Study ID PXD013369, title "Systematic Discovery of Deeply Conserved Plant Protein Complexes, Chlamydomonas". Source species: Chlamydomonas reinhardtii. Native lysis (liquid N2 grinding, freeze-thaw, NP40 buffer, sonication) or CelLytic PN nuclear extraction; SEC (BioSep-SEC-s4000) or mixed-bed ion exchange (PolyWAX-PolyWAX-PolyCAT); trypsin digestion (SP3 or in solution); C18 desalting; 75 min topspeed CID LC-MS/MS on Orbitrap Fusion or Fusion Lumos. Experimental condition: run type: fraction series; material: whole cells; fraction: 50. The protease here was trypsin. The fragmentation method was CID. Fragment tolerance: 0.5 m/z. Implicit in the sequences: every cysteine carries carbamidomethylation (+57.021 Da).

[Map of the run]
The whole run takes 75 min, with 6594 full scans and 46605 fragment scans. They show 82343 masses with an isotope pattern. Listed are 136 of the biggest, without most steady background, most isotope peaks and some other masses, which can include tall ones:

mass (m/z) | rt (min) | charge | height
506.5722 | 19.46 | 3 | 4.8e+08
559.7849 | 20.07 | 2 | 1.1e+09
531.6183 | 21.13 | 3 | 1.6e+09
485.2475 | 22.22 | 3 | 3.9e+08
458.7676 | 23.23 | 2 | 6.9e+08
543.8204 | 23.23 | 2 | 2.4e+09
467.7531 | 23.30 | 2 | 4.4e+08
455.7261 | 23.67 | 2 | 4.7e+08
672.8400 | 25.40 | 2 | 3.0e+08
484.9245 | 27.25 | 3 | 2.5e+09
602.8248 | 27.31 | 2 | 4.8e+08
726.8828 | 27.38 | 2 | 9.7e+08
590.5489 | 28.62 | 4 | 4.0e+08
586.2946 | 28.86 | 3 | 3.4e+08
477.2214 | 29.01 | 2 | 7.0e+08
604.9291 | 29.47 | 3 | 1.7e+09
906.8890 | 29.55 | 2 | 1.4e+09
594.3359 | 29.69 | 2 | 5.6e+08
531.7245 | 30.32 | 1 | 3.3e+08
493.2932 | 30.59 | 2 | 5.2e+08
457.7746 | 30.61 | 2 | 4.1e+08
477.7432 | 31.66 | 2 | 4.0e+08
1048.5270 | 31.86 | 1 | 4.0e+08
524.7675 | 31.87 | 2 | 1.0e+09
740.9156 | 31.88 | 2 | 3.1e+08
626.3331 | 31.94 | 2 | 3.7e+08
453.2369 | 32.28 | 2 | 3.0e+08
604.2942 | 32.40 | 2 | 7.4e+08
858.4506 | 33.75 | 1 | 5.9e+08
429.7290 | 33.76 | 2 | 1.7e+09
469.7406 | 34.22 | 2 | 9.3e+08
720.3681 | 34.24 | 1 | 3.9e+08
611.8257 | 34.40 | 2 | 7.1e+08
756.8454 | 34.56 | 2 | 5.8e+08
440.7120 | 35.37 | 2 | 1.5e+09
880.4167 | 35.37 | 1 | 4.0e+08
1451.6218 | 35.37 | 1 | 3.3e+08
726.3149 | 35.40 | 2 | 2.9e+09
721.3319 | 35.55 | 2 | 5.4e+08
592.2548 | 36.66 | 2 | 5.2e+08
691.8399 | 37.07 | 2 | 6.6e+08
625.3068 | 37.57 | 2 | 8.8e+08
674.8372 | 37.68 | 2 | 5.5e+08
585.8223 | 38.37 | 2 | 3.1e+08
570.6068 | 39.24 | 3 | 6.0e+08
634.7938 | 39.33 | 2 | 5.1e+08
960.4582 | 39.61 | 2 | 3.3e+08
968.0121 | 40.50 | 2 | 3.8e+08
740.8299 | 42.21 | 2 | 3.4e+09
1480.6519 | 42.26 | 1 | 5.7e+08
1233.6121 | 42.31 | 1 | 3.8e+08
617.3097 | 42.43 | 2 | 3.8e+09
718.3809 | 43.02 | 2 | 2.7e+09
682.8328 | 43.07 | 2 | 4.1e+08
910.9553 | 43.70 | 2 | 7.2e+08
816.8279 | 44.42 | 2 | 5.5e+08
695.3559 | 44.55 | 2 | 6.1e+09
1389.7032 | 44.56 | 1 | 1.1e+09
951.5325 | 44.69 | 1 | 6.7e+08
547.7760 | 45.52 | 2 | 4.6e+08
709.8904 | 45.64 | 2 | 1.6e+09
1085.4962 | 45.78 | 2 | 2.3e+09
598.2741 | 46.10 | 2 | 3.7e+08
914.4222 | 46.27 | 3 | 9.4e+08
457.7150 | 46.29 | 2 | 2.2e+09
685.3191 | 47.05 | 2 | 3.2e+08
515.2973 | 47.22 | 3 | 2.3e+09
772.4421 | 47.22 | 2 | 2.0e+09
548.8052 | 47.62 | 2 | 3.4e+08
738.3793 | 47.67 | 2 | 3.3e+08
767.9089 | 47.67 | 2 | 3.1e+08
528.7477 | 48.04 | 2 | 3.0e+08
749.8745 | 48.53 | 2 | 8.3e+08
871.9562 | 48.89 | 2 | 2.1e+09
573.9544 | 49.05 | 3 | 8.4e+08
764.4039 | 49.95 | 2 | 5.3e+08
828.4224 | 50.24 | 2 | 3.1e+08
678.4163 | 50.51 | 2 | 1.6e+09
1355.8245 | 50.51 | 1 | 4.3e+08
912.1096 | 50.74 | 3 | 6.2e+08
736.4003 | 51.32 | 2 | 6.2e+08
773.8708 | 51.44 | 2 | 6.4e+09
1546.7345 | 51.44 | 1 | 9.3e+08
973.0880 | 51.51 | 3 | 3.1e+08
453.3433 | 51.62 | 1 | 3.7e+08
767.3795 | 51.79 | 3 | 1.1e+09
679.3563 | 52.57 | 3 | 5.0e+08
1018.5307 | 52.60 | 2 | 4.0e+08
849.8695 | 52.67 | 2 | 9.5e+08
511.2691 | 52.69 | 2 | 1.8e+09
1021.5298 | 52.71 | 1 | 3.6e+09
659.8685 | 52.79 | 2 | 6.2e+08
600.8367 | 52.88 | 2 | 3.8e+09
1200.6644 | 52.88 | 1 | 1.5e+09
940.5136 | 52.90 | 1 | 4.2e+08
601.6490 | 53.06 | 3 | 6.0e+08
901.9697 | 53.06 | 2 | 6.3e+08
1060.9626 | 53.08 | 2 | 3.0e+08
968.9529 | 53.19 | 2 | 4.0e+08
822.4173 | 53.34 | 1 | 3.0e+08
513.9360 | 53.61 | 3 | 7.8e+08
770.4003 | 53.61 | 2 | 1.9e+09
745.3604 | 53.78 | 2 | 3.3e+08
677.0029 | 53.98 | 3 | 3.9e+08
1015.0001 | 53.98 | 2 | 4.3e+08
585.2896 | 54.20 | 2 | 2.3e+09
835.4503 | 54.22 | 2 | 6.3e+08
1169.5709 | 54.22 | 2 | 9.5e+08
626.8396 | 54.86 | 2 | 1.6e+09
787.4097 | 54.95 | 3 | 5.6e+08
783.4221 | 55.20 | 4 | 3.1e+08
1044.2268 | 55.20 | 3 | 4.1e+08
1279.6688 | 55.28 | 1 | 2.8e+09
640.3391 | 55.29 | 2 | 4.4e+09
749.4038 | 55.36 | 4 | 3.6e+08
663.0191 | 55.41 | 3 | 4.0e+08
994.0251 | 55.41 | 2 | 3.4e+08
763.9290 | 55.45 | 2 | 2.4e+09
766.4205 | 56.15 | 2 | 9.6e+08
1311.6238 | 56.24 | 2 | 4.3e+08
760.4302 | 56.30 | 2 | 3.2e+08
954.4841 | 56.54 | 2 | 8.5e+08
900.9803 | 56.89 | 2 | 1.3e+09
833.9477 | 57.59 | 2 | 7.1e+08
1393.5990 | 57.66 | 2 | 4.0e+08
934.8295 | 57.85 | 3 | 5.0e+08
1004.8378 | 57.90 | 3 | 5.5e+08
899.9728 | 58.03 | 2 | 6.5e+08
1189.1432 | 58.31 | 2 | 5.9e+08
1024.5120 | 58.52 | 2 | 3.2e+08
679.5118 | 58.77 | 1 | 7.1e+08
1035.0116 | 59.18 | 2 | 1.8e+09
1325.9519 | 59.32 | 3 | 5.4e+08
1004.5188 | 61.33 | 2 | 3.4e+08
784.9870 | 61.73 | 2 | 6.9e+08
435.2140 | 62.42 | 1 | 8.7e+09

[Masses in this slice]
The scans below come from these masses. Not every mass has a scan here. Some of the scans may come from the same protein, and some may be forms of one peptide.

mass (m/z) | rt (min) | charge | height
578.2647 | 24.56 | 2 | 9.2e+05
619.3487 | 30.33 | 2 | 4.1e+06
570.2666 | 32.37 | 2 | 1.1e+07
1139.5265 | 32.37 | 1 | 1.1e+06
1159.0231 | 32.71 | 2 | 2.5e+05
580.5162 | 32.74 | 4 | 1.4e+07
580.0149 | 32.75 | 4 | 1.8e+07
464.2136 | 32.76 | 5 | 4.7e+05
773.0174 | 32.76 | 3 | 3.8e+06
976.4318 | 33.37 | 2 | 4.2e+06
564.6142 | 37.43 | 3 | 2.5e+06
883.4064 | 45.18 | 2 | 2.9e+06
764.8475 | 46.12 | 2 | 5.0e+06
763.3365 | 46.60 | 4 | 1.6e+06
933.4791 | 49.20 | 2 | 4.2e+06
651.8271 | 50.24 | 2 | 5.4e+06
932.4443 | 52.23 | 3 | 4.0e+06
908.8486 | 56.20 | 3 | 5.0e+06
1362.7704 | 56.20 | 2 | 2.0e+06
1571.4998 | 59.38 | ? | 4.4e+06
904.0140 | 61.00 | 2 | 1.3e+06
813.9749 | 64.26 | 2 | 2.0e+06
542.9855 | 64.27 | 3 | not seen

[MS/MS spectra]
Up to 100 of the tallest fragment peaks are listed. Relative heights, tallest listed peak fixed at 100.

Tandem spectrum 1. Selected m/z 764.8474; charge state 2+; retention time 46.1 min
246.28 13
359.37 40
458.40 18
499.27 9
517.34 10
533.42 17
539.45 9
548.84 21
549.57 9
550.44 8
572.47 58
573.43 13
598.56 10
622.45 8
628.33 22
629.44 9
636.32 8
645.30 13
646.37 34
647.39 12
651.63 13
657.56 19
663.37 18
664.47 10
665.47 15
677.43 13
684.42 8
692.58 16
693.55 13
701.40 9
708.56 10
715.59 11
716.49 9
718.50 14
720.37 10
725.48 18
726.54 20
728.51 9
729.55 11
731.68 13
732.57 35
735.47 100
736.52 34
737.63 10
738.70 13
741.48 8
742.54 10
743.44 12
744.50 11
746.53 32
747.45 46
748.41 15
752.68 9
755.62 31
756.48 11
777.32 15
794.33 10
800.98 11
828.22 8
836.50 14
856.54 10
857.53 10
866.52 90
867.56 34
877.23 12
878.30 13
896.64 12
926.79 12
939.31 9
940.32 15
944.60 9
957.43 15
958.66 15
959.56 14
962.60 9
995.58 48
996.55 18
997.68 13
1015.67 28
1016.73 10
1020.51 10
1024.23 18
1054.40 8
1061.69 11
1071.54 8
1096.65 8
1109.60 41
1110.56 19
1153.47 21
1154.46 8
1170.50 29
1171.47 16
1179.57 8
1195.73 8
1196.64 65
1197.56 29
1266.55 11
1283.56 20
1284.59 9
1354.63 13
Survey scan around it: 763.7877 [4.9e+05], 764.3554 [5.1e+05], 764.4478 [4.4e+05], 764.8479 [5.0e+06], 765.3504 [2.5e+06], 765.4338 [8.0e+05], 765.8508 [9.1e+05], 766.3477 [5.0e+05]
Peaks accounted for:
- 246.28: y2
- 359.37: y3
- 458.40: y4
- 572.47: y5
- 573.43: y5 iso1
- 645.30: b7-H2O
- 663.37: b7
- 735.47: y6
- 736.52: y6 iso1
- 755.62: precursor-H2O^2+
- 777.32: b8-NH3
- 794.33: b8
- 866.52: y7
- 867.56: y7 iso1
- 957.43: b9
- 995.58: y8
- 996.55: y8 iso1
- 1054.40: b10-NH3
- 1071.54: b10
- 1109.60: y9
- 1110.56: y9 iso1
- 1153.47: b11-NH3
- 1154.46: b11-NH3 iso1
- 1170.50: b11
- 1171.47: b11 iso1
- 1179.57: y10-NH3
- 1196.64: y10
- 1197.56: y10 iso1
- 1266.55: b12-NH3
- 1283.56: b12
- 1284.59: b12 iso1
- 1354.63: b13
Assignment: SGGMSNEMYNVLAR
Estimated probability: 99%

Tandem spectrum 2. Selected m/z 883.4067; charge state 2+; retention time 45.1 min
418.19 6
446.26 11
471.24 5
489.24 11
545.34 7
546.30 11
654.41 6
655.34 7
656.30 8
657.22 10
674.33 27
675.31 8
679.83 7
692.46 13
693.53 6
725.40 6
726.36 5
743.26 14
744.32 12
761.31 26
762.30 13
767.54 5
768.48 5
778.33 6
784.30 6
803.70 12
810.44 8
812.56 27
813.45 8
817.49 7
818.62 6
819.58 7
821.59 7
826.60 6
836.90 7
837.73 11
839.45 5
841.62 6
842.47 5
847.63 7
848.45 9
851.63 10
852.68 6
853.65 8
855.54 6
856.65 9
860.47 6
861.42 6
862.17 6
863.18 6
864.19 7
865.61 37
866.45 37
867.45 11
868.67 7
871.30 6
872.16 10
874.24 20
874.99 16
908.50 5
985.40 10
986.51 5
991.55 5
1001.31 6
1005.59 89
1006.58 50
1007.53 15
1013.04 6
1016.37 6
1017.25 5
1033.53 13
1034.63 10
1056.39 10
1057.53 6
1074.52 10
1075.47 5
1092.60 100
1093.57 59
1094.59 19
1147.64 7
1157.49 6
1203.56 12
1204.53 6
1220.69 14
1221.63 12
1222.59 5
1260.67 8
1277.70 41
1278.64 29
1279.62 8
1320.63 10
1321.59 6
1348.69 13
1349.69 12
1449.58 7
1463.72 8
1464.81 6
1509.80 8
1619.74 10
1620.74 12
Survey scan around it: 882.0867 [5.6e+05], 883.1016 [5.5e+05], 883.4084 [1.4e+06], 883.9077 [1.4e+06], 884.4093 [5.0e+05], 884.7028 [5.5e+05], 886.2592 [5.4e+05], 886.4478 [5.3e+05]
Peaks accounted for:
- 418.19: b4
- 446.26: y4
- 471.24: b5-H2O
- 489.24: b5
- 545.34: y5
- 546.30: b6
- 656.30: b7-H2O
- 657.22: b7-NH3
- 674.33: b7
- 675.31: b7 iso1
- 692.46: y6
- 693.53: y6 iso1
- 743.26: b8-H2O
- 761.31: b8
- 762.30: b8 iso1
- 812.56: y15^2+
- 821.59: y7
- 908.50: y8
- 1005.59: y9
- 1006.58: y9 iso1
- 1056.39: b11-H2O
- 1074.52: b11
- 1075.47: b11 iso1
- 1092.60: y10
- 1093.57: y10 iso1
- 1203.56: b12-H2O
- 1220.69: y11
- 1260.67: y12-NH3
- 1277.70: y12
- 1278.64: y12 iso1
- 1320.63: b13
- 1321.59: b13 iso1
- 1348.69: y13
- 1349.69: y13 iso1
- 1449.58: b14
- 1463.72: y14
- 1464.81: y14 iso1
- 1619.74: b16
Assignment: AACDAGQSPSEFVEGLK
Estimated probability: 99%

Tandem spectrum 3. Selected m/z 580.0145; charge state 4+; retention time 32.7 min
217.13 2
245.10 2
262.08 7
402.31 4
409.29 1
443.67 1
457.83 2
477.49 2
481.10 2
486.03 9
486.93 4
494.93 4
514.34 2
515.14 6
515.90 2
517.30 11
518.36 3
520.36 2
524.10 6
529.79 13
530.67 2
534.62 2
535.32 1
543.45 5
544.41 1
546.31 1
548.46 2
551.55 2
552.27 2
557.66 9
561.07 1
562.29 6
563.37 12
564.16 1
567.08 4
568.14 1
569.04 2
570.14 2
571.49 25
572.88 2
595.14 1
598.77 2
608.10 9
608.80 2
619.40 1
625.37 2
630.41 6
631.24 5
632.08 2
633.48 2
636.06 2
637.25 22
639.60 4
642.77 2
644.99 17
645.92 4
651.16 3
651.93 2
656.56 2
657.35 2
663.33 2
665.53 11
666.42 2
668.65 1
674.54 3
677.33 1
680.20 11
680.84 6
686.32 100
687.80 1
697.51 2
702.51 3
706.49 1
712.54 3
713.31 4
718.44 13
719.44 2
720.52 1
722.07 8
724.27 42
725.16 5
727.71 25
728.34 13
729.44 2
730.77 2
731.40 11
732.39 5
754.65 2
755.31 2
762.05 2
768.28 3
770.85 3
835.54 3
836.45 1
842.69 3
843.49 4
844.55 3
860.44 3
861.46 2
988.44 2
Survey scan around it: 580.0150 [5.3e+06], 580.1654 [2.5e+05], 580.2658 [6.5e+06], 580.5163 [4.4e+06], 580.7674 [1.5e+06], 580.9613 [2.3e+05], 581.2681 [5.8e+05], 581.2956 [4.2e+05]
Peaks accounted for:
- 245.10: b2-NH3
- 262.08: b2
- 402.31: y3
- 517.30: y4
- 518.36: y4 iso1
- 529.79: b13^3+
- 563.37: y9^2+ or b14^3+
- 608.10: y15^3+
- 630.41: y5
- 637.25: y16^3+
- 644.99: y10^2+
- 665.53: b11^2+
- 680.20: y17-H2O^3+
- 686.32: y17^3+
- 702.51: y11^2+
- 724.27: y18^3+
- 731.40: y6
- 732.39: y6 iso1
- 770.85: y12^2+
- 860.44: y7
- 861.46: y7 iso1
- 988.44: y8
Assignment: FNFSHGSHDYHQETLDNLR
Estimated probability: 99%

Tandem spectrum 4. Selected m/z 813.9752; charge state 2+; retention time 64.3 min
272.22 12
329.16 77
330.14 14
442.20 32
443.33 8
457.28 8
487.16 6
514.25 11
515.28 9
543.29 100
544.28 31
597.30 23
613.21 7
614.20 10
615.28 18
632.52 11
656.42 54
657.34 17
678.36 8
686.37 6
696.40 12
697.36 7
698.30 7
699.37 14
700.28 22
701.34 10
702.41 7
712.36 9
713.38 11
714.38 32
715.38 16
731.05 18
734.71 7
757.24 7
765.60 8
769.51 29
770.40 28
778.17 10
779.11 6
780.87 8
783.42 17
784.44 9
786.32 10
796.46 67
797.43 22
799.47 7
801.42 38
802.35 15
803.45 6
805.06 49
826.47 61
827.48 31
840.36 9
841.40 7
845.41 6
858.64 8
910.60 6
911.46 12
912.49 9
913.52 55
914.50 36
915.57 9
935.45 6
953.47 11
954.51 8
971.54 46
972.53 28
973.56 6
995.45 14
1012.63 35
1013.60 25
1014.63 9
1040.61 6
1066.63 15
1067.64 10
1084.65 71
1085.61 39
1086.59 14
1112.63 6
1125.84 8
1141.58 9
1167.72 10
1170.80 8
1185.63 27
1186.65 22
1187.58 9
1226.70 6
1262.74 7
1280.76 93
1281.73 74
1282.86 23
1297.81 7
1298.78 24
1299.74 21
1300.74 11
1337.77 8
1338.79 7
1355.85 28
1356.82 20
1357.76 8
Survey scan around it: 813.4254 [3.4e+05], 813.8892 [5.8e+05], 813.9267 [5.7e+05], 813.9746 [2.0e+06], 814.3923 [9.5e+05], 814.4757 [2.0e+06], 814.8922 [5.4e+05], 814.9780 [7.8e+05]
Peaks accounted for:
- 272.22: y2
- 329.16: y3
- 442.20: y4
- 443.33: y4 iso1
- 457.28: y9^2+
- 543.29: y5
- 544.28: y5 iso1
- 597.30: b6-H2O
- 615.28: b6
- 656.42: y6
- 657.34: y6 iso1
- 686.37: a7
- 696.40: b7-H2O
- 714.38: b7
- 715.38: b7 iso1
- 769.51: y7
- 783.42: b8-H2O
- 784.44: b8-H2O iso1
- 801.42: b8
- 802.35: b8 iso1
- 805.06: precursor-H2O^2+
- 826.47: y8
- 827.48: y8 iso1
- 840.36: b9-H2O
- 913.52: y9
- 914.50: y9 iso1
- 953.47: b10-H2O
- 954.51: b10-H2O iso1
- 971.54: b10
- 972.53: b10 iso1
- 1012.63: y10
- 1013.60: y10 iso1
- 1066.63: b11-H2O
- 1067.64: b11-H2O iso1
- 1084.65: b11
- 1085.61: b11 iso1
- 1167.72: b12-H2O
- 1185.63: b12
- 1186.65: b12 iso1
- 1280.76: b13-H2O
- 1281.73: b13-H2O iso1
- 1298.78: b13
- 1299.74: y13
- 1300.74: y13 iso1
- 1337.77: b14-H2O
- 1338.79: b14-H2O iso1
- 1355.85: b14
- 1356.82: b14 iso1
Assignment: DIVSSLVSGLLTIGPR
Estimated probability: 99%

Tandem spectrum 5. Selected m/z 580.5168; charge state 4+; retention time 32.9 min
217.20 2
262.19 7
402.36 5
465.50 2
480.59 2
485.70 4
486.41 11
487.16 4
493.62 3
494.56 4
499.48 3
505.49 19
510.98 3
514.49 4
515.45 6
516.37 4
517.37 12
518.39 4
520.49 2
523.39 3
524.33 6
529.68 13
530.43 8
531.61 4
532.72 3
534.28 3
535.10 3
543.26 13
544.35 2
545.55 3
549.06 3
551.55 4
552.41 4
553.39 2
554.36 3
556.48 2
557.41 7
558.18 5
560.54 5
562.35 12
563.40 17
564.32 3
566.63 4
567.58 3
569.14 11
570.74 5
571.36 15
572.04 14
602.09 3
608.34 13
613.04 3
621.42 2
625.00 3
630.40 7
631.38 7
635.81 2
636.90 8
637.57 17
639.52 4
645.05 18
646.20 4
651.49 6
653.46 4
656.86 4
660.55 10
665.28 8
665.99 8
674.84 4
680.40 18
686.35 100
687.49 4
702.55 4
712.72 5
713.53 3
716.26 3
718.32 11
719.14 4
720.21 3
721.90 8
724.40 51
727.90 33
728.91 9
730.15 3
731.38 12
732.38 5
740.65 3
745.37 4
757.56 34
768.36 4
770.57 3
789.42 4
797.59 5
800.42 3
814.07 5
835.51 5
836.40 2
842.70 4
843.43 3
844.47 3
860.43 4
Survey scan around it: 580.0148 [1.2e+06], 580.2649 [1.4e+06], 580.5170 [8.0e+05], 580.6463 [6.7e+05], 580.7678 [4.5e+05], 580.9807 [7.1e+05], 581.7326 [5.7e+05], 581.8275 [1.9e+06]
Peaks accounted for:
- 262.19: b2
- 517.37: y4
- 518.39: y4 iso1
- 529.68: b13^3+
- 543.26: y13^3+
- 562.35: y14^3+
- 563.40: y9^2+ or b14^3+
- 608.34: y15^3+
- 630.40: y5
- 645.05: y10^2+
- 665.28: b11^2+
- 686.35: y17^3+
- 724.40: y18^3+
- 731.38: y6
- 732.38: y6 iso1
- 860.43: y7
Assignment: FNFSHGSHDYHQETLDNLR with an M+2 precursor
Estimated probability: 99%

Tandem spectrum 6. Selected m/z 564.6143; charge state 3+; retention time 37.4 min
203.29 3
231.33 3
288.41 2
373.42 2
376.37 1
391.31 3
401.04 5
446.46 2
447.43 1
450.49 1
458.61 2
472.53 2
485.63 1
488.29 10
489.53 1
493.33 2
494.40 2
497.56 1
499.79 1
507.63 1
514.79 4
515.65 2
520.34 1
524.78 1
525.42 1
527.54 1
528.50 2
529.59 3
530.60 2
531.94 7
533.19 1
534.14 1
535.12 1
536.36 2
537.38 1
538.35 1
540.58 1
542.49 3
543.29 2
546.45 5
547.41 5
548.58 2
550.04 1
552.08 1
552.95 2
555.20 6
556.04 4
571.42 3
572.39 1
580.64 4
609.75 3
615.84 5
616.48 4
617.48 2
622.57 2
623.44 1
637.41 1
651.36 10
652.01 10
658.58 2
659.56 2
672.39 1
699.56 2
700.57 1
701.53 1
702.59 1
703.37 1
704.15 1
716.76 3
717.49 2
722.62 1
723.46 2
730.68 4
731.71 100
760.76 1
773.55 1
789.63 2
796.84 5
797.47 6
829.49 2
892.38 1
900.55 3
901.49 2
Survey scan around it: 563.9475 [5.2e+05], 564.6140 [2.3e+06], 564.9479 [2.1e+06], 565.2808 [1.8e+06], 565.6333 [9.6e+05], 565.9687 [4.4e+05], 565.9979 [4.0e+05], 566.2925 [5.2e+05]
Peaks accounted for:
- 203.29: a2
- 231.33: b2
- 391.31: b3
- 401.04: y7^2+
- 458.61: y8^2+
- 488.29: y13^3+ or b9-H2O^2+
- 571.42: y5
- 572.39: y5 iso1
- 580.64: y10^2+
- 651.36: y12^2+
- 731.71: y13^2+
Assignment: VMCAAMLDTKGPEIR
Estimated probability: 99%

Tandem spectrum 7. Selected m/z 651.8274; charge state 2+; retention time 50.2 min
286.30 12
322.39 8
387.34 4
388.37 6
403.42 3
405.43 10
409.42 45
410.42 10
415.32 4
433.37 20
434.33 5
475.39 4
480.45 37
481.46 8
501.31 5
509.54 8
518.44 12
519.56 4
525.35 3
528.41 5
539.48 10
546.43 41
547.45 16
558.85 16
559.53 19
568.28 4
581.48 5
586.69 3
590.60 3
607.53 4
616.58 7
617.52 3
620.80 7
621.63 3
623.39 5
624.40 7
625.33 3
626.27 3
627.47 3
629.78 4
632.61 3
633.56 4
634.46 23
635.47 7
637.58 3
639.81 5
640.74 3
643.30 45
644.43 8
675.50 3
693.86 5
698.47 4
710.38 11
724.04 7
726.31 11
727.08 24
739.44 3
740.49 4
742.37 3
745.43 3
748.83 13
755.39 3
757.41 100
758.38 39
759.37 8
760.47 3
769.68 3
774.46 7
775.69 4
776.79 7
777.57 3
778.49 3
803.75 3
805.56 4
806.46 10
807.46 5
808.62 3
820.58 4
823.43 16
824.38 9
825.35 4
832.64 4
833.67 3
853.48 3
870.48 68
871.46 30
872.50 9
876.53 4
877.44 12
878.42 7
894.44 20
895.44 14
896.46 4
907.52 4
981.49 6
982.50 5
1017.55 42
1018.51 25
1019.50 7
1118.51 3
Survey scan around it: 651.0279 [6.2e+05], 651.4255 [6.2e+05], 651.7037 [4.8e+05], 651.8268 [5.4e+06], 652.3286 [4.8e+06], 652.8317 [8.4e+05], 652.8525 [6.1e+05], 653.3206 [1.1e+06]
Peaks accounted for:
- 286.30: b3
- 322.39: y2 or y5^2+
- 409.42: y3
- 410.42: y3 iso1
- 415.32: b4-H2O
- 433.37: b4
- 434.33: b4 iso1
- 480.45: y4
- 481.46: y4 iso1
- 528.41: b5-H2O
- 546.43: b5
- 547.45: b5 iso1
- 558.85: y9^2+
- 739.44: y6-H2O
- 757.41: y6
- 758.38: y6 iso1
- 806.46: b7-NH3
- 807.46: b7-NH3 iso1
- 823.43: b7
- 824.38: b7 iso1
- 853.48: y7-NH3
- 870.48: y7
- 871.46: y7 iso1
- 876.53: b8-H2O
- 877.44: b8-NH3
- 878.42: b8-NH3 iso1
- 894.44: b8
- 895.44: b8 iso1
- 981.49: b9
- 982.50: b9 iso1
- 1017.55: y8
- 1018.51: y8 iso1
Assignment: ADVFINYASFR
Estimated probability: 99%

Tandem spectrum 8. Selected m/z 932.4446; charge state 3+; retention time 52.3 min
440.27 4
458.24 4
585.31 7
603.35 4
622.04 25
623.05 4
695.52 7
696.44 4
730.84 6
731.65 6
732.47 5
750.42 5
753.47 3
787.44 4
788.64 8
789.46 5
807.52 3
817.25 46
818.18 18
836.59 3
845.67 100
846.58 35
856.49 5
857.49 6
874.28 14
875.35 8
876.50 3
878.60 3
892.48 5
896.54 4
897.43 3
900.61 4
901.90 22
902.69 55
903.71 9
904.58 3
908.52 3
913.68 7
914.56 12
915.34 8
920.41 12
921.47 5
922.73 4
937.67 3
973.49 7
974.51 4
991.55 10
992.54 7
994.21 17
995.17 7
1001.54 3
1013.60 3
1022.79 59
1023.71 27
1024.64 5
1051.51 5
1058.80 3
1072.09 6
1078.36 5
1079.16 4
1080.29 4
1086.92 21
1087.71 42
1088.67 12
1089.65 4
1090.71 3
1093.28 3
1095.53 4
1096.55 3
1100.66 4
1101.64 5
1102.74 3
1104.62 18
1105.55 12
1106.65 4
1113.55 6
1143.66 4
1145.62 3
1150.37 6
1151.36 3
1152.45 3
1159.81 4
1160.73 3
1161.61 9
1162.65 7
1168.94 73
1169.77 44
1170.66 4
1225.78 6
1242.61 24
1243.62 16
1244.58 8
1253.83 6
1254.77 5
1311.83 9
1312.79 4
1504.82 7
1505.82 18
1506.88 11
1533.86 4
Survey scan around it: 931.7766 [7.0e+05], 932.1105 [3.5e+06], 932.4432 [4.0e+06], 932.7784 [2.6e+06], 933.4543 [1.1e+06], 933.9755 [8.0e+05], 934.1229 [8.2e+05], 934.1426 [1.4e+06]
Peaks accounted for:
- 440.27: b5-H2O
- 458.24: b5
- 585.31: y4
- 603.35: b6-H2O
- 622.04: y11^2+
- 750.42: b7
- 787.44: y6
- 788.64: y14^2+
- 807.52: b8
- 817.25: y15^2+ or y23^3+
- 845.67: y16^2+
- 900.61: y7
- 901.90: y17^2+
- 920.41: b9
- 921.47: b9 iso1
- 937.67: y18^2+
- 973.49: b10-H2O
- 974.51: b10-H2O iso1
- 991.55: b10
- 992.54: b10 iso1
- 994.21: y19^2+
- 1001.54: y8
- 1022.79: y20^2+
- 1086.92: y21^2+
- 1104.62: b11
- 1105.55: b11 iso1
- 1143.66: b12-H2O
- 1145.62: y10
- 1161.61: b12
- 1162.65: b12 iso1
- 1168.94: y22^2+
- 1242.61: y11
- 1243.62: y11 iso1
Assignment: ATDGLYEGIAIGGDAFPGSTLSDHCLR with an M+2 precursor
Estimated probability: 99%

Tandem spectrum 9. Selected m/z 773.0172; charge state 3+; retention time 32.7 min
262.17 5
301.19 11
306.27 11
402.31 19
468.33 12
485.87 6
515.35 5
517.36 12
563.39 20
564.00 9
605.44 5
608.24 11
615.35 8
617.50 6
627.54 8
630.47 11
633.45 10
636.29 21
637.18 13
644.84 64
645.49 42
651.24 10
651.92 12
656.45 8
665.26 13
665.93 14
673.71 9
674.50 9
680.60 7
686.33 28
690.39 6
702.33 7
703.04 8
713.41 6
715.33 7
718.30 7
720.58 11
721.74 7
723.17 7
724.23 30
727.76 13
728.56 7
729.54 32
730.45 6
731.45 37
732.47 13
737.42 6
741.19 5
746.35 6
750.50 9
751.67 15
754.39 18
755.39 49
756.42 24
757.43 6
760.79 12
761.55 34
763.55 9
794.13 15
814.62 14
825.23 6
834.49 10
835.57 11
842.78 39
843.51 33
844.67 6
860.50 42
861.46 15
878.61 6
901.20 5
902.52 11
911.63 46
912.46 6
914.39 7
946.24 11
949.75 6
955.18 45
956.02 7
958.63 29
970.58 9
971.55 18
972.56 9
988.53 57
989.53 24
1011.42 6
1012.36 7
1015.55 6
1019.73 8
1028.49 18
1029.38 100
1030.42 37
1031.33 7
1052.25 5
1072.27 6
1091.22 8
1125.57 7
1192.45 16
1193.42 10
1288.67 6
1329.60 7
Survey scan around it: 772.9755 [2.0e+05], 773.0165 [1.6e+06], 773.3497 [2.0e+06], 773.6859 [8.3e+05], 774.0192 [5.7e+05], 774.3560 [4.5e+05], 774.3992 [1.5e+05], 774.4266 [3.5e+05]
The same neutral mass as scan 3, in a different charge state and at about the same time. The peaks in common include scan 3's y6, y7, y8, y10^2+, y11^2+, y15^3+, y17^3+ and y18^3+.
Peaks accounted for:
- 262.17: b2
- 402.31: y3
- 515.35: b9^2+
- 517.36: y4
- 563.39: y9^2+ or b14^3+
- 608.24: y15^3+
- 615.35: b5-H2O
- 630.47: y5
- 633.45: b5 or b16-H2O^3+
- 644.84: y10^2+
- 656.45: b11-H2O^2+
- 665.26: b11^2+
- 686.33: y17^3+
- 690.39: b6
- 702.33: y11^2+
- 713.41: y6-H2O
- 720.58: b12-H2O^2+
- 724.23: y18^3+
- 729.54: b12^2+
- 731.45: y6
- 732.47: y6 iso1
- 794.13: b13^2+
- 814.62: y13^2+
- 835.57: b14-H2O^2+
- 842.78: y14^2+
- 860.50: y7
- 861.46: y7 iso1
- 902.52: y15-H2O^2+
- 911.63: y15^2+
- 914.39: b8
- 955.18: y16^2+
- 958.63: b16^2+
- 970.58: y8-H2O
- 971.55: y8-NH3
- 972.56: y8-NH3 iso1
- 988.53: y8
- 989.53: y8 iso1
- 1011.42: b9-H2O
- 1015.55: b17^2+
- 1028.49: y17^2+
- 1029.38: b9
- 1030.42: b9 iso1
- 1125.57: y9
- 1192.45: b10
- 1193.42: b10 iso1
- 1288.67: y10
- 1329.60: b11
Assignment: FNFSHGSHDYHQETLDNLR
Estimated probability: 99%

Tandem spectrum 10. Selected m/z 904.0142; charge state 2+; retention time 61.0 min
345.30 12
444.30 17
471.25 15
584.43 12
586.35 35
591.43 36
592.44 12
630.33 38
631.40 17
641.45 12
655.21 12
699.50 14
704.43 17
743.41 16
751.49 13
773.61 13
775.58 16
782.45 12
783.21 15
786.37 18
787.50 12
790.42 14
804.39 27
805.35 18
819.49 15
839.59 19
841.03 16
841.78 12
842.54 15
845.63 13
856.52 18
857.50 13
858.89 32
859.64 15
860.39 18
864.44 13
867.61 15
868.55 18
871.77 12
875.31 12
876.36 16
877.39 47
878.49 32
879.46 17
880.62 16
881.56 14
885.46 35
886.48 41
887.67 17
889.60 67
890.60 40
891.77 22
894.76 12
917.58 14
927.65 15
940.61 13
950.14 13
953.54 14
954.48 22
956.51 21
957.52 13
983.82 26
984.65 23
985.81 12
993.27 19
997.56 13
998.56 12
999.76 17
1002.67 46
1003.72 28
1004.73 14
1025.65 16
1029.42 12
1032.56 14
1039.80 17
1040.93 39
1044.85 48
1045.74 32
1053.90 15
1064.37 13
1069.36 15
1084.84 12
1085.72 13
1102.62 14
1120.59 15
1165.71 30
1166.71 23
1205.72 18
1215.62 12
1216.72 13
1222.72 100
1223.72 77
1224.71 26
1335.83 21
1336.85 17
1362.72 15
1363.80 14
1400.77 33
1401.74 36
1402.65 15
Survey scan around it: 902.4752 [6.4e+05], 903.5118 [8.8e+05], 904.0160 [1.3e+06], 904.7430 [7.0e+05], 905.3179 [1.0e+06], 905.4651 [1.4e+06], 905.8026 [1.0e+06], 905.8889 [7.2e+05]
Peaks accounted for:
- 345.30: y3
- 444.30: y4
- 471.25: b4
- 584.43: b5
- 591.43: y5
- 592.44: y5 iso1
- 641.45: b6
- 704.43: y6
- 775.58: y7
- 782.45: y14^2+
- 786.37: b7-H2O
- 804.39: b7
- 805.35: b7 iso1
- 889.60: y8
- 890.60: y8 iso1
- 894.76: precursor-H2O^2+
- 917.58: b8
- 1002.67: y9
- 1003.72: y9 iso1
- 1102.62: b10
- 1165.71: y10
- 1166.71: y10 iso1
- 1205.72: y11-NH3
- 1215.62: b11
- 1222.72: y11
- 1223.72: y11 iso1
- 1335.83: y12
- 1336.85: y12 iso1
- 1362.72: b12
- 1363.80: b12 iso1
Assignment: EIVEIGYLNALFVVAR with an M+1 precursor
Estimated probability: 99%

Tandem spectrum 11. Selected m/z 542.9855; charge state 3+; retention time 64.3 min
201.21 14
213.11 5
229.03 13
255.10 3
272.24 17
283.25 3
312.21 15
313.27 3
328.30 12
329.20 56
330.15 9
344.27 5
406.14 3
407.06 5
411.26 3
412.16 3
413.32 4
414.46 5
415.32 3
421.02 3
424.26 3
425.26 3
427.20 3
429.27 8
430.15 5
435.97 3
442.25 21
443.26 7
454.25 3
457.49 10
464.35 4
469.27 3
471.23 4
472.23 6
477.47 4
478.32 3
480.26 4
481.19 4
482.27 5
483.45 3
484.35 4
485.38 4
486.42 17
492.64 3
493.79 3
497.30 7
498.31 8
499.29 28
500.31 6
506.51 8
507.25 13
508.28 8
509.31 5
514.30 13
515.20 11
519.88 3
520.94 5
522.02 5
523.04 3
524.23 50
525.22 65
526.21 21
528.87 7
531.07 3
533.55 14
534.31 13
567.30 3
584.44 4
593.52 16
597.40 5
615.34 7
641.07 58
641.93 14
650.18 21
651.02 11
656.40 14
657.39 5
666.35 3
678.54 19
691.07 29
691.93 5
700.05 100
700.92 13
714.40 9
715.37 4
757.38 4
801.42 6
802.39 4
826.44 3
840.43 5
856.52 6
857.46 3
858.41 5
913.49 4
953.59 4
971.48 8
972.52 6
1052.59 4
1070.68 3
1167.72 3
Same neutral mass as scan 4, at another charge and at about the same time. Recurring here: that scan's b10, y2, y3, y4, y6, y8, y9 and y9^2+.
Peaks accounted for:
- 201.21: a2
- 229.03: b2
- 255.10: y2-NH3
- 272.24: y2
- 312.21: y3-NH3
- 328.30: b3
- 329.20: y3
- 424.26: y4-H2O
- 425.26: y4-NH3
- 442.25: y4
- 443.26: y4 iso1
- 457.49: y9^2+
- 486.42: b10^2+
- 507.25: y10^2+
- 525.22: y5-H2O
- 526.21: y5-H2O iso1
- 593.52: b12^2+
- 615.34: b6
- 641.07: b13-H2O^2+
- 650.18: b13^2+ or y13^2+
- 656.40: y6
- 657.39: y6 iso1
- 678.54: b14^2+
- 691.07: y14-H2O^2+
- 700.05: y14^2+
- 714.40: b7
- 715.37: b7 iso1
- 801.42: b8
- 802.39: b8 iso1
- 826.44: y8
- 840.43: b9-H2O
- 858.41: b9
- 913.49: y9
- 971.48: b10
- 972.52: b10 iso1
Assignment: DIVSSLVSGLLTIGPR
Estimated probability: 99%

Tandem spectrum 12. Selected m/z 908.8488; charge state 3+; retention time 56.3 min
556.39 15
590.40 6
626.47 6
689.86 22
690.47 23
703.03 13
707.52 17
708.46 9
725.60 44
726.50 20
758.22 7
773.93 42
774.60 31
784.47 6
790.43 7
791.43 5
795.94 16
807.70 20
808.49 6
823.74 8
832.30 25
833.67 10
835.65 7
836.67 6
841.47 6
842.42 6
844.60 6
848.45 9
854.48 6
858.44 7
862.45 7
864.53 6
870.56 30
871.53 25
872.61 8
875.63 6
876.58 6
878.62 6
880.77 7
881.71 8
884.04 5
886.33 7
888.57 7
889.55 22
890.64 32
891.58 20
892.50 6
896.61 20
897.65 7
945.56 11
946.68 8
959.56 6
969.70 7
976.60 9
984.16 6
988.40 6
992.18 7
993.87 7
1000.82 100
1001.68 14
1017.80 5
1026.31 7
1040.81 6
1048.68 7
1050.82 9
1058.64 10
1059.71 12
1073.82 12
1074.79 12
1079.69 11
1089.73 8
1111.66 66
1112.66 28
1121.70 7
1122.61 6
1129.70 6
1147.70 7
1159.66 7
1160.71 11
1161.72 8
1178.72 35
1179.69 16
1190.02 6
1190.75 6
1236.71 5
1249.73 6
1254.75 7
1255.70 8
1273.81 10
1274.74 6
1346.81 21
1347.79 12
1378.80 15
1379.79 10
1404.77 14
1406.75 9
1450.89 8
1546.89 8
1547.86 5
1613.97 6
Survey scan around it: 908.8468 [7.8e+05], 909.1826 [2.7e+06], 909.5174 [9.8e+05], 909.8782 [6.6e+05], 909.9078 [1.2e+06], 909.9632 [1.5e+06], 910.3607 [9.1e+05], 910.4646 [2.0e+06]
Peaks accounted for:
- 556.39: y12^2+
- 626.47: b7
- 689.86: y15^2+
- 707.52: b8-H2O
- 708.46: b8-H2O iso1
- 725.60: y16^2+
- 773.93: y17^2+
- 807.70: b18^2+
- 823.74: y18^2+
- 875.63: b10-H2O
- 1000.82: y22^2+
- 1079.69: b12
- 1111.66: y12
- 1112.66: y12 iso1
- 1160.71: b13-H2O
- 1161.72: b13-H2O iso1
- 1178.72: b13
- 1179.69: b13 iso1
- 1346.81: b15
- 1347.79: b15 iso1
- 1378.80: y15
- 1379.79: y15 iso1
- 1546.89: y17
- 1547.86: y17 iso1
- 1613.97: b18
Assignment: LVAAGTLVPAADVPAPAVPQDLAAAVAAGK
Estimated probability: 90%

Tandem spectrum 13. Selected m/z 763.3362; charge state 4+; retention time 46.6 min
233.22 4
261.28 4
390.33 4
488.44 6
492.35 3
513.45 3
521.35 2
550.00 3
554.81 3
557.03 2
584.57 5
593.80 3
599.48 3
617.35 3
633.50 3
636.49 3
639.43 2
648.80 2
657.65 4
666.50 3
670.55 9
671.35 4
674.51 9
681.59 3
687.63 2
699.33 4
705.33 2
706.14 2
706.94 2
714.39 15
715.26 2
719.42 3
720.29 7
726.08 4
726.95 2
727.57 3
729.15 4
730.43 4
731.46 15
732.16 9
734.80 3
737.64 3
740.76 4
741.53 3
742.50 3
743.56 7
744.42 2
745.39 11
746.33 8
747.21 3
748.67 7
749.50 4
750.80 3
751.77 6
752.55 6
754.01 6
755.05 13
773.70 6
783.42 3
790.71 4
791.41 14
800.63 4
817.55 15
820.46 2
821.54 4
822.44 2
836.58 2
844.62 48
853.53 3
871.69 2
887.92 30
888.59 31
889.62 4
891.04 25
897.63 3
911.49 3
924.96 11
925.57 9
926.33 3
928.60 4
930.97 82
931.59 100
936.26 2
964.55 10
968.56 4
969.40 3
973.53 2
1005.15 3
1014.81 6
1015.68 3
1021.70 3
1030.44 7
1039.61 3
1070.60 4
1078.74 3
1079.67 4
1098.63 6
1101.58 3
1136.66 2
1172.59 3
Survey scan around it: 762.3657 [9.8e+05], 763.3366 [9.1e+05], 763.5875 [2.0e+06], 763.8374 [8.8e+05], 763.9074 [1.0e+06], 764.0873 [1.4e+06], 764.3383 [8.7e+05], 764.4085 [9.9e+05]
Peaks accounted for:
- 390.33: b3
- 521.35: b4
- 670.55: y19^3+
- 714.39: y20^3+
- 887.92: y24^3+
- 897.63: y8
- 930.97: y25^3+
- 968.56: y9
- 969.40: y9 iso1
Assignment: FIEMCVMMCADHGPCVSGAHNAIVTSR
Estimated probability: 99%

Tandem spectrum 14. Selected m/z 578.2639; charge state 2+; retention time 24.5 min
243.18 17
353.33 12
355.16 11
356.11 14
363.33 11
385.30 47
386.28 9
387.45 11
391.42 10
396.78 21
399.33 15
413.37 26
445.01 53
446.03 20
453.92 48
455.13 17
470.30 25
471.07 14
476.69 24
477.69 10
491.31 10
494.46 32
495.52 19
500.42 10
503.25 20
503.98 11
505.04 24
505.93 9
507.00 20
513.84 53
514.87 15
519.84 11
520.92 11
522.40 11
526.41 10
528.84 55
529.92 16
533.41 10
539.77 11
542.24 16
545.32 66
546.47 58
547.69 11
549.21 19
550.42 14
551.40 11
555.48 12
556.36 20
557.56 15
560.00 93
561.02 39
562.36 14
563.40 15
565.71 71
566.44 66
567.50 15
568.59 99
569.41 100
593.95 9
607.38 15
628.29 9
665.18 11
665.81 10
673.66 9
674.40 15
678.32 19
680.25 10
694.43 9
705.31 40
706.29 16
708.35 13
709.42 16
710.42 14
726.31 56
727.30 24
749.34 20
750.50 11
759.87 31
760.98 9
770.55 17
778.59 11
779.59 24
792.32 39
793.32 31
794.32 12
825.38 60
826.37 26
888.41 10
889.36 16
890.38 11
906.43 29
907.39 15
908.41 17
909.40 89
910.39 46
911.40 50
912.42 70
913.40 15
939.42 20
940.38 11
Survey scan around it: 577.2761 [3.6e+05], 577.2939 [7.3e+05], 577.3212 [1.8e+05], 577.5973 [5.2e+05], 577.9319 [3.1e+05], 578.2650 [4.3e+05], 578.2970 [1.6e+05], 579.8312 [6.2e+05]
Peaks accounted for:
- 363.33: y3
- 528.84: y9^2+
- 549.21: b5
- 569.41: precursor-H2O^2+
- 607.38: y5
- 678.32: y6
- 680.25: b6
- 749.34: y7
- 750.50: y7 iso1
- 908.41: b8
- 909.40: y8
- 910.39: y8 iso1
Assignment: VM[Oxidation]CAAMLDTK
Estimated probability: 90%

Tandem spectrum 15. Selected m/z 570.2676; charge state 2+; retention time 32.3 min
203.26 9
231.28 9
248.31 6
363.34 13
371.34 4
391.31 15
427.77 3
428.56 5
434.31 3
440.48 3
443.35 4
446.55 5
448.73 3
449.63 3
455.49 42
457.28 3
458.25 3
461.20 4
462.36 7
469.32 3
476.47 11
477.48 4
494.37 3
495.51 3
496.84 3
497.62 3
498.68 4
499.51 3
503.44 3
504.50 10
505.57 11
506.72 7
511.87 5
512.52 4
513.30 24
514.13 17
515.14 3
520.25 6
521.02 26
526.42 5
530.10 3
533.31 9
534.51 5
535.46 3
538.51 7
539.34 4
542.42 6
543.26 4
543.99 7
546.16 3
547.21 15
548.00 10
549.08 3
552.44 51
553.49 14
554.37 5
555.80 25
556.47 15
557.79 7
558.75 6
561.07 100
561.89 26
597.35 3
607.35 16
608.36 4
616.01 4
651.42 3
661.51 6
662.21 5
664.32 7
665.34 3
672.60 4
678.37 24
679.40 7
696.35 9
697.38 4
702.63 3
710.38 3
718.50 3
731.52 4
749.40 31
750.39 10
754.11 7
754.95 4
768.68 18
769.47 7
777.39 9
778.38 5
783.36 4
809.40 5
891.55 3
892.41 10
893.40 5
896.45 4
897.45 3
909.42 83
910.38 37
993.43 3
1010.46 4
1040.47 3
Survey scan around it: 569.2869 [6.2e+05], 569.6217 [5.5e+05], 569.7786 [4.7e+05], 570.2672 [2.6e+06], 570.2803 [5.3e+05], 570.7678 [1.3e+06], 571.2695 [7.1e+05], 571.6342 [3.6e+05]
Relative to scan 14, the neutral mass is about 15.99 Da lighter. The peaks in common include that scan's y3, y5, y6, y7 and y8. Moved by the same mass, divided by the ion's charge: scan 14's b5 to 533.31, b6 to 664.32, b8 to 892.41, y9^2+ to 521.02.
Peaks accounted for:
- 203.26: a2
- 231.28: b2
- 248.31: y2
- 363.34: y3
- 391.31: b3
- 434.31: a4
- 455.49: y8^2+
- 476.47: y4
- 477.48: y4 iso1
- 521.02: y9^2+
- 533.31: b5
- 561.07: precursor-H2O^2+
- 607.35: y5
- 608.36: y5 iso1
- 664.32: b6
- 665.34: b6 iso1
- 678.37: y6
- 679.40: y6 iso1
- 749.40: y7
- 750.39: y7 iso1
- 777.39: b7
- 778.38: b7 iso1
- 892.41: b8
- 893.40: b8 iso1
- 909.42: y8
- 910.38: y8 iso1
- 993.43: b9
- 1040.47: y9
Assignment: VMCAAMLDTK
Estimated probability: 99%

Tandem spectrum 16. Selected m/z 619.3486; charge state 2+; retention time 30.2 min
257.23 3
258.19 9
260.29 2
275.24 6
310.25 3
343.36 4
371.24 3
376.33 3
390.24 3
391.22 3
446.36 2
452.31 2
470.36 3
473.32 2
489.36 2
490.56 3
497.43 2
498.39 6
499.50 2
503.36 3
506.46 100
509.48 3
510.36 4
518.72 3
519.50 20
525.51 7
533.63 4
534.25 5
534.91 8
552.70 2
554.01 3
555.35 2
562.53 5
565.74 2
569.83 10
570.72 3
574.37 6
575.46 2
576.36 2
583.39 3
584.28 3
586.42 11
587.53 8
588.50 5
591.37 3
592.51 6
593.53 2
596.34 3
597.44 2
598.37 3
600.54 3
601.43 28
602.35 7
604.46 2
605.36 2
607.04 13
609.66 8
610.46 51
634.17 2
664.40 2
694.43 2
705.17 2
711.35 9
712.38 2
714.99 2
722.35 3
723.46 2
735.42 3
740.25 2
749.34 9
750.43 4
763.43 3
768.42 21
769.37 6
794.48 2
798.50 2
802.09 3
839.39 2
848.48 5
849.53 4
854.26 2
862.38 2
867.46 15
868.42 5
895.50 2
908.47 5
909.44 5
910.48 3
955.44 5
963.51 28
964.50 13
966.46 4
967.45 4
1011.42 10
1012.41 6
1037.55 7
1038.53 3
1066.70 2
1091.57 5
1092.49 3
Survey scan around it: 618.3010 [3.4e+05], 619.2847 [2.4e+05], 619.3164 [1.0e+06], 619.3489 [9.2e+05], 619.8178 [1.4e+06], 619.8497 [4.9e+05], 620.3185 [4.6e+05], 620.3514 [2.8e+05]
Peaks accounted for:
- 258.19: b3
- 275.24: y2
- 371.24: b4
- 390.24: y3
- 452.31: b5-H2O
- 470.36: b5
- 503.36: y4
- 519.50: y10^2+
- 574.37: y5
- 575.46: y5 iso1
- 610.46: precursor-H2O^2+
- 664.40: b7
- 711.35: y6
- 712.38: y6 iso1
- 735.42: b8
- 768.42: y7
- 769.37: y7 iso1
- 848.48: b9
- 867.46: y8
- 868.42: y8 iso1
- 963.51: b10
- 964.50: b10 iso1
- 1037.55: y10
- 1038.53: y10 iso1
- 1091.57: b11
- 1092.49: b11 iso1
Assignment: SIGLVGHALDQK
Estimated probability: 99%

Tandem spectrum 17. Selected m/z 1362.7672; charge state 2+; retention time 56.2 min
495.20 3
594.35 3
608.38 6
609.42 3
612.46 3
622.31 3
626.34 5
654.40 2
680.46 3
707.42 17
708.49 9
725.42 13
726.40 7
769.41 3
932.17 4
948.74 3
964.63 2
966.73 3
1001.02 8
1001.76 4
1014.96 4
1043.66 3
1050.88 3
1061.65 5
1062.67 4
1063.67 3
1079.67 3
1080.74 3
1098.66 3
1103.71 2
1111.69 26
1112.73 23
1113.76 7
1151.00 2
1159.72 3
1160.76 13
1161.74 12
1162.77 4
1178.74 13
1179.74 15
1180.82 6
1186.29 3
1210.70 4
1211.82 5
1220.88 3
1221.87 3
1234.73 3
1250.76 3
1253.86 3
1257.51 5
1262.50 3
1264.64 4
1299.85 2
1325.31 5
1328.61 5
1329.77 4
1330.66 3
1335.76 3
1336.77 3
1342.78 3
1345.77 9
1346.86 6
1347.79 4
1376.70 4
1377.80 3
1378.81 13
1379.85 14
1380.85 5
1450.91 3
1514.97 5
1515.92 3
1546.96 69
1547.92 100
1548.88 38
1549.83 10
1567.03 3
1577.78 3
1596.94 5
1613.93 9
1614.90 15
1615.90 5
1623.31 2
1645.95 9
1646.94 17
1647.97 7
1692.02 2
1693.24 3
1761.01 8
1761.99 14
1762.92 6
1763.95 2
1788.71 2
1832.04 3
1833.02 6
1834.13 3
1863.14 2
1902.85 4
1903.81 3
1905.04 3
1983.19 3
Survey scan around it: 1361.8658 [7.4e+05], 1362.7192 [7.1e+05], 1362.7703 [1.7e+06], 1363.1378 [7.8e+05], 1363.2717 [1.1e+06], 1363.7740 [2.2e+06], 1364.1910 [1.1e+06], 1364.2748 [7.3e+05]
Same neutral mass as scan 12, in a different charge state and at about the same time. The peaks in common include scan 12's b7, b12, b13, b15, b18, y12, y15 and y17.
Peaks accounted for:
- 608.38: b7-H2O
- 626.34: b7
- 707.42: b8-H2O
- 708.49: b8-H2O iso1
- 725.42: b8 or y16^2+
- 964.63: b11
- 1061.65: b12-H2O
- 1079.67: b12
- 1111.69: y12
- 1112.73: y12 iso1
- 1160.76: b13-H2O
- 1178.74: b13
- 1210.70: y13
- 1264.64: y14-NH3
- 1346.86: b15
- 1347.79: b15 iso1
- 1378.81: y15
- 1514.97: b17
- 1515.92: b17 iso1
- 1546.96: y17
- 1613.93: b18
- 1645.95: y18
- 1761.01: y19
- 1832.04: y20
- 1983.19: y22-NH3
Assignment: LVAAGTLVPAADVPAPAVPQDLAAAVAAGK
Estimated probability: 90%

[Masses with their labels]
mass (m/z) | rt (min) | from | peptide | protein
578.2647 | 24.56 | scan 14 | VM[Oxidation]CAAMLDTK | Pyruvate kinase (A8IVR6)
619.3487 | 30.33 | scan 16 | SIGLVGHALDQK | ATP citrate synthase (A0A2K3E135)
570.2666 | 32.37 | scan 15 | VMCAAMLDTK | Pyruvate kinase (A8IVR6)
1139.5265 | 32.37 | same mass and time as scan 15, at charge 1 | VMCAAMLDTK | Pyruvate kinase (A8IVR6)
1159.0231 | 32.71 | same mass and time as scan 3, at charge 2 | FNFSHGSHDYHQETLDNLR | Pyruvate kinase (A8IVR6)
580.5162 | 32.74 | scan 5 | FNFSHGSHDYHQETLDNLR with an M+2 precursor | Pyruvate kinase (A8IVR6)
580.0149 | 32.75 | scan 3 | FNFSHGSHDYHQETLDNLR | Pyruvate kinase (A8IVR6)
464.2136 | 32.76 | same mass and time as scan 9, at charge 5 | FNFSHGSHDYHQETLDNLR | Pyruvate kinase (A8IVR6)
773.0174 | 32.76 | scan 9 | FNFSHGSHDYHQETLDNLR | Pyruvate kinase (A8IVR6)
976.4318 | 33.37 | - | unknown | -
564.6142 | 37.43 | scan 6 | VMCAAMLDTKGPEIR | Pyruvate kinase (A8IVR6)
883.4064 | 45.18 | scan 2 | AACDAGQSPSEFVEGLK | ATP citrate synthase (A0A2K3E135)
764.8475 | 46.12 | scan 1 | SGGMSNEMYNVLAR | ATP citrate synthase (A0A2K3E135)
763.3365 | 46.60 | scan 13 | FIEMCVMMCADHGPCVSGAHNAIVTSR | ATP citrate synthase (A0A2K3E135)
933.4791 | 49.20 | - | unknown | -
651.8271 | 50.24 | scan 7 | ADVFINYASFR | ATP citrate synthase (A0A2K3E135)
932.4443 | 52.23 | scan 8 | ATDGLYEGIAIGGDAFPGSTLSDHCLR with an M+2 precursor | ATP citrate synthase (A0A2K3E135)
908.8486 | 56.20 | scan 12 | LVAAGTLVPAADVPAPAVPQDLAAAVAAGK | ATP citrate synthase (A0A2K3E135)
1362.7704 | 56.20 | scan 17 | LVAAGTLVPAADVPAPAVPQDLAAAVAAGK | ATP citrate synthase (A0A2K3E135)
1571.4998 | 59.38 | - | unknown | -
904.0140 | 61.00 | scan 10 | EIVEIGYLNALFVVAR with an M+1 precursor | ATP citrate synthase (A0A2K3E135)
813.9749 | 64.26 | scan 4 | DIVSSLVSGLLTIGPR | ATP citrate synthase (A0A2K3E135)
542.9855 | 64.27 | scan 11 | DIVSSLVSGLLTIGPR | ATP citrate synthase (A0A2K3E135)

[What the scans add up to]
- Scans 1, 2, 4, 7, 8, 10, 11, 12, 13, 16 and 17: 9 peptides of ATP citrate synthase (CHLRE_02g088600v5, A0A2K3E135). These scans cover residues 79-89, 176-216, 317-346, 402-428, 432-447, 461-477 and 563-590 of its 608 residues.
- Scans 3, 5, 6, 9, 14 and 15: 3 peptides of Pyruvate kinase (CHLRE_12g533550v5, A8IVR6). These scans cover residues 49-67 and 75-89 of its 508 residues.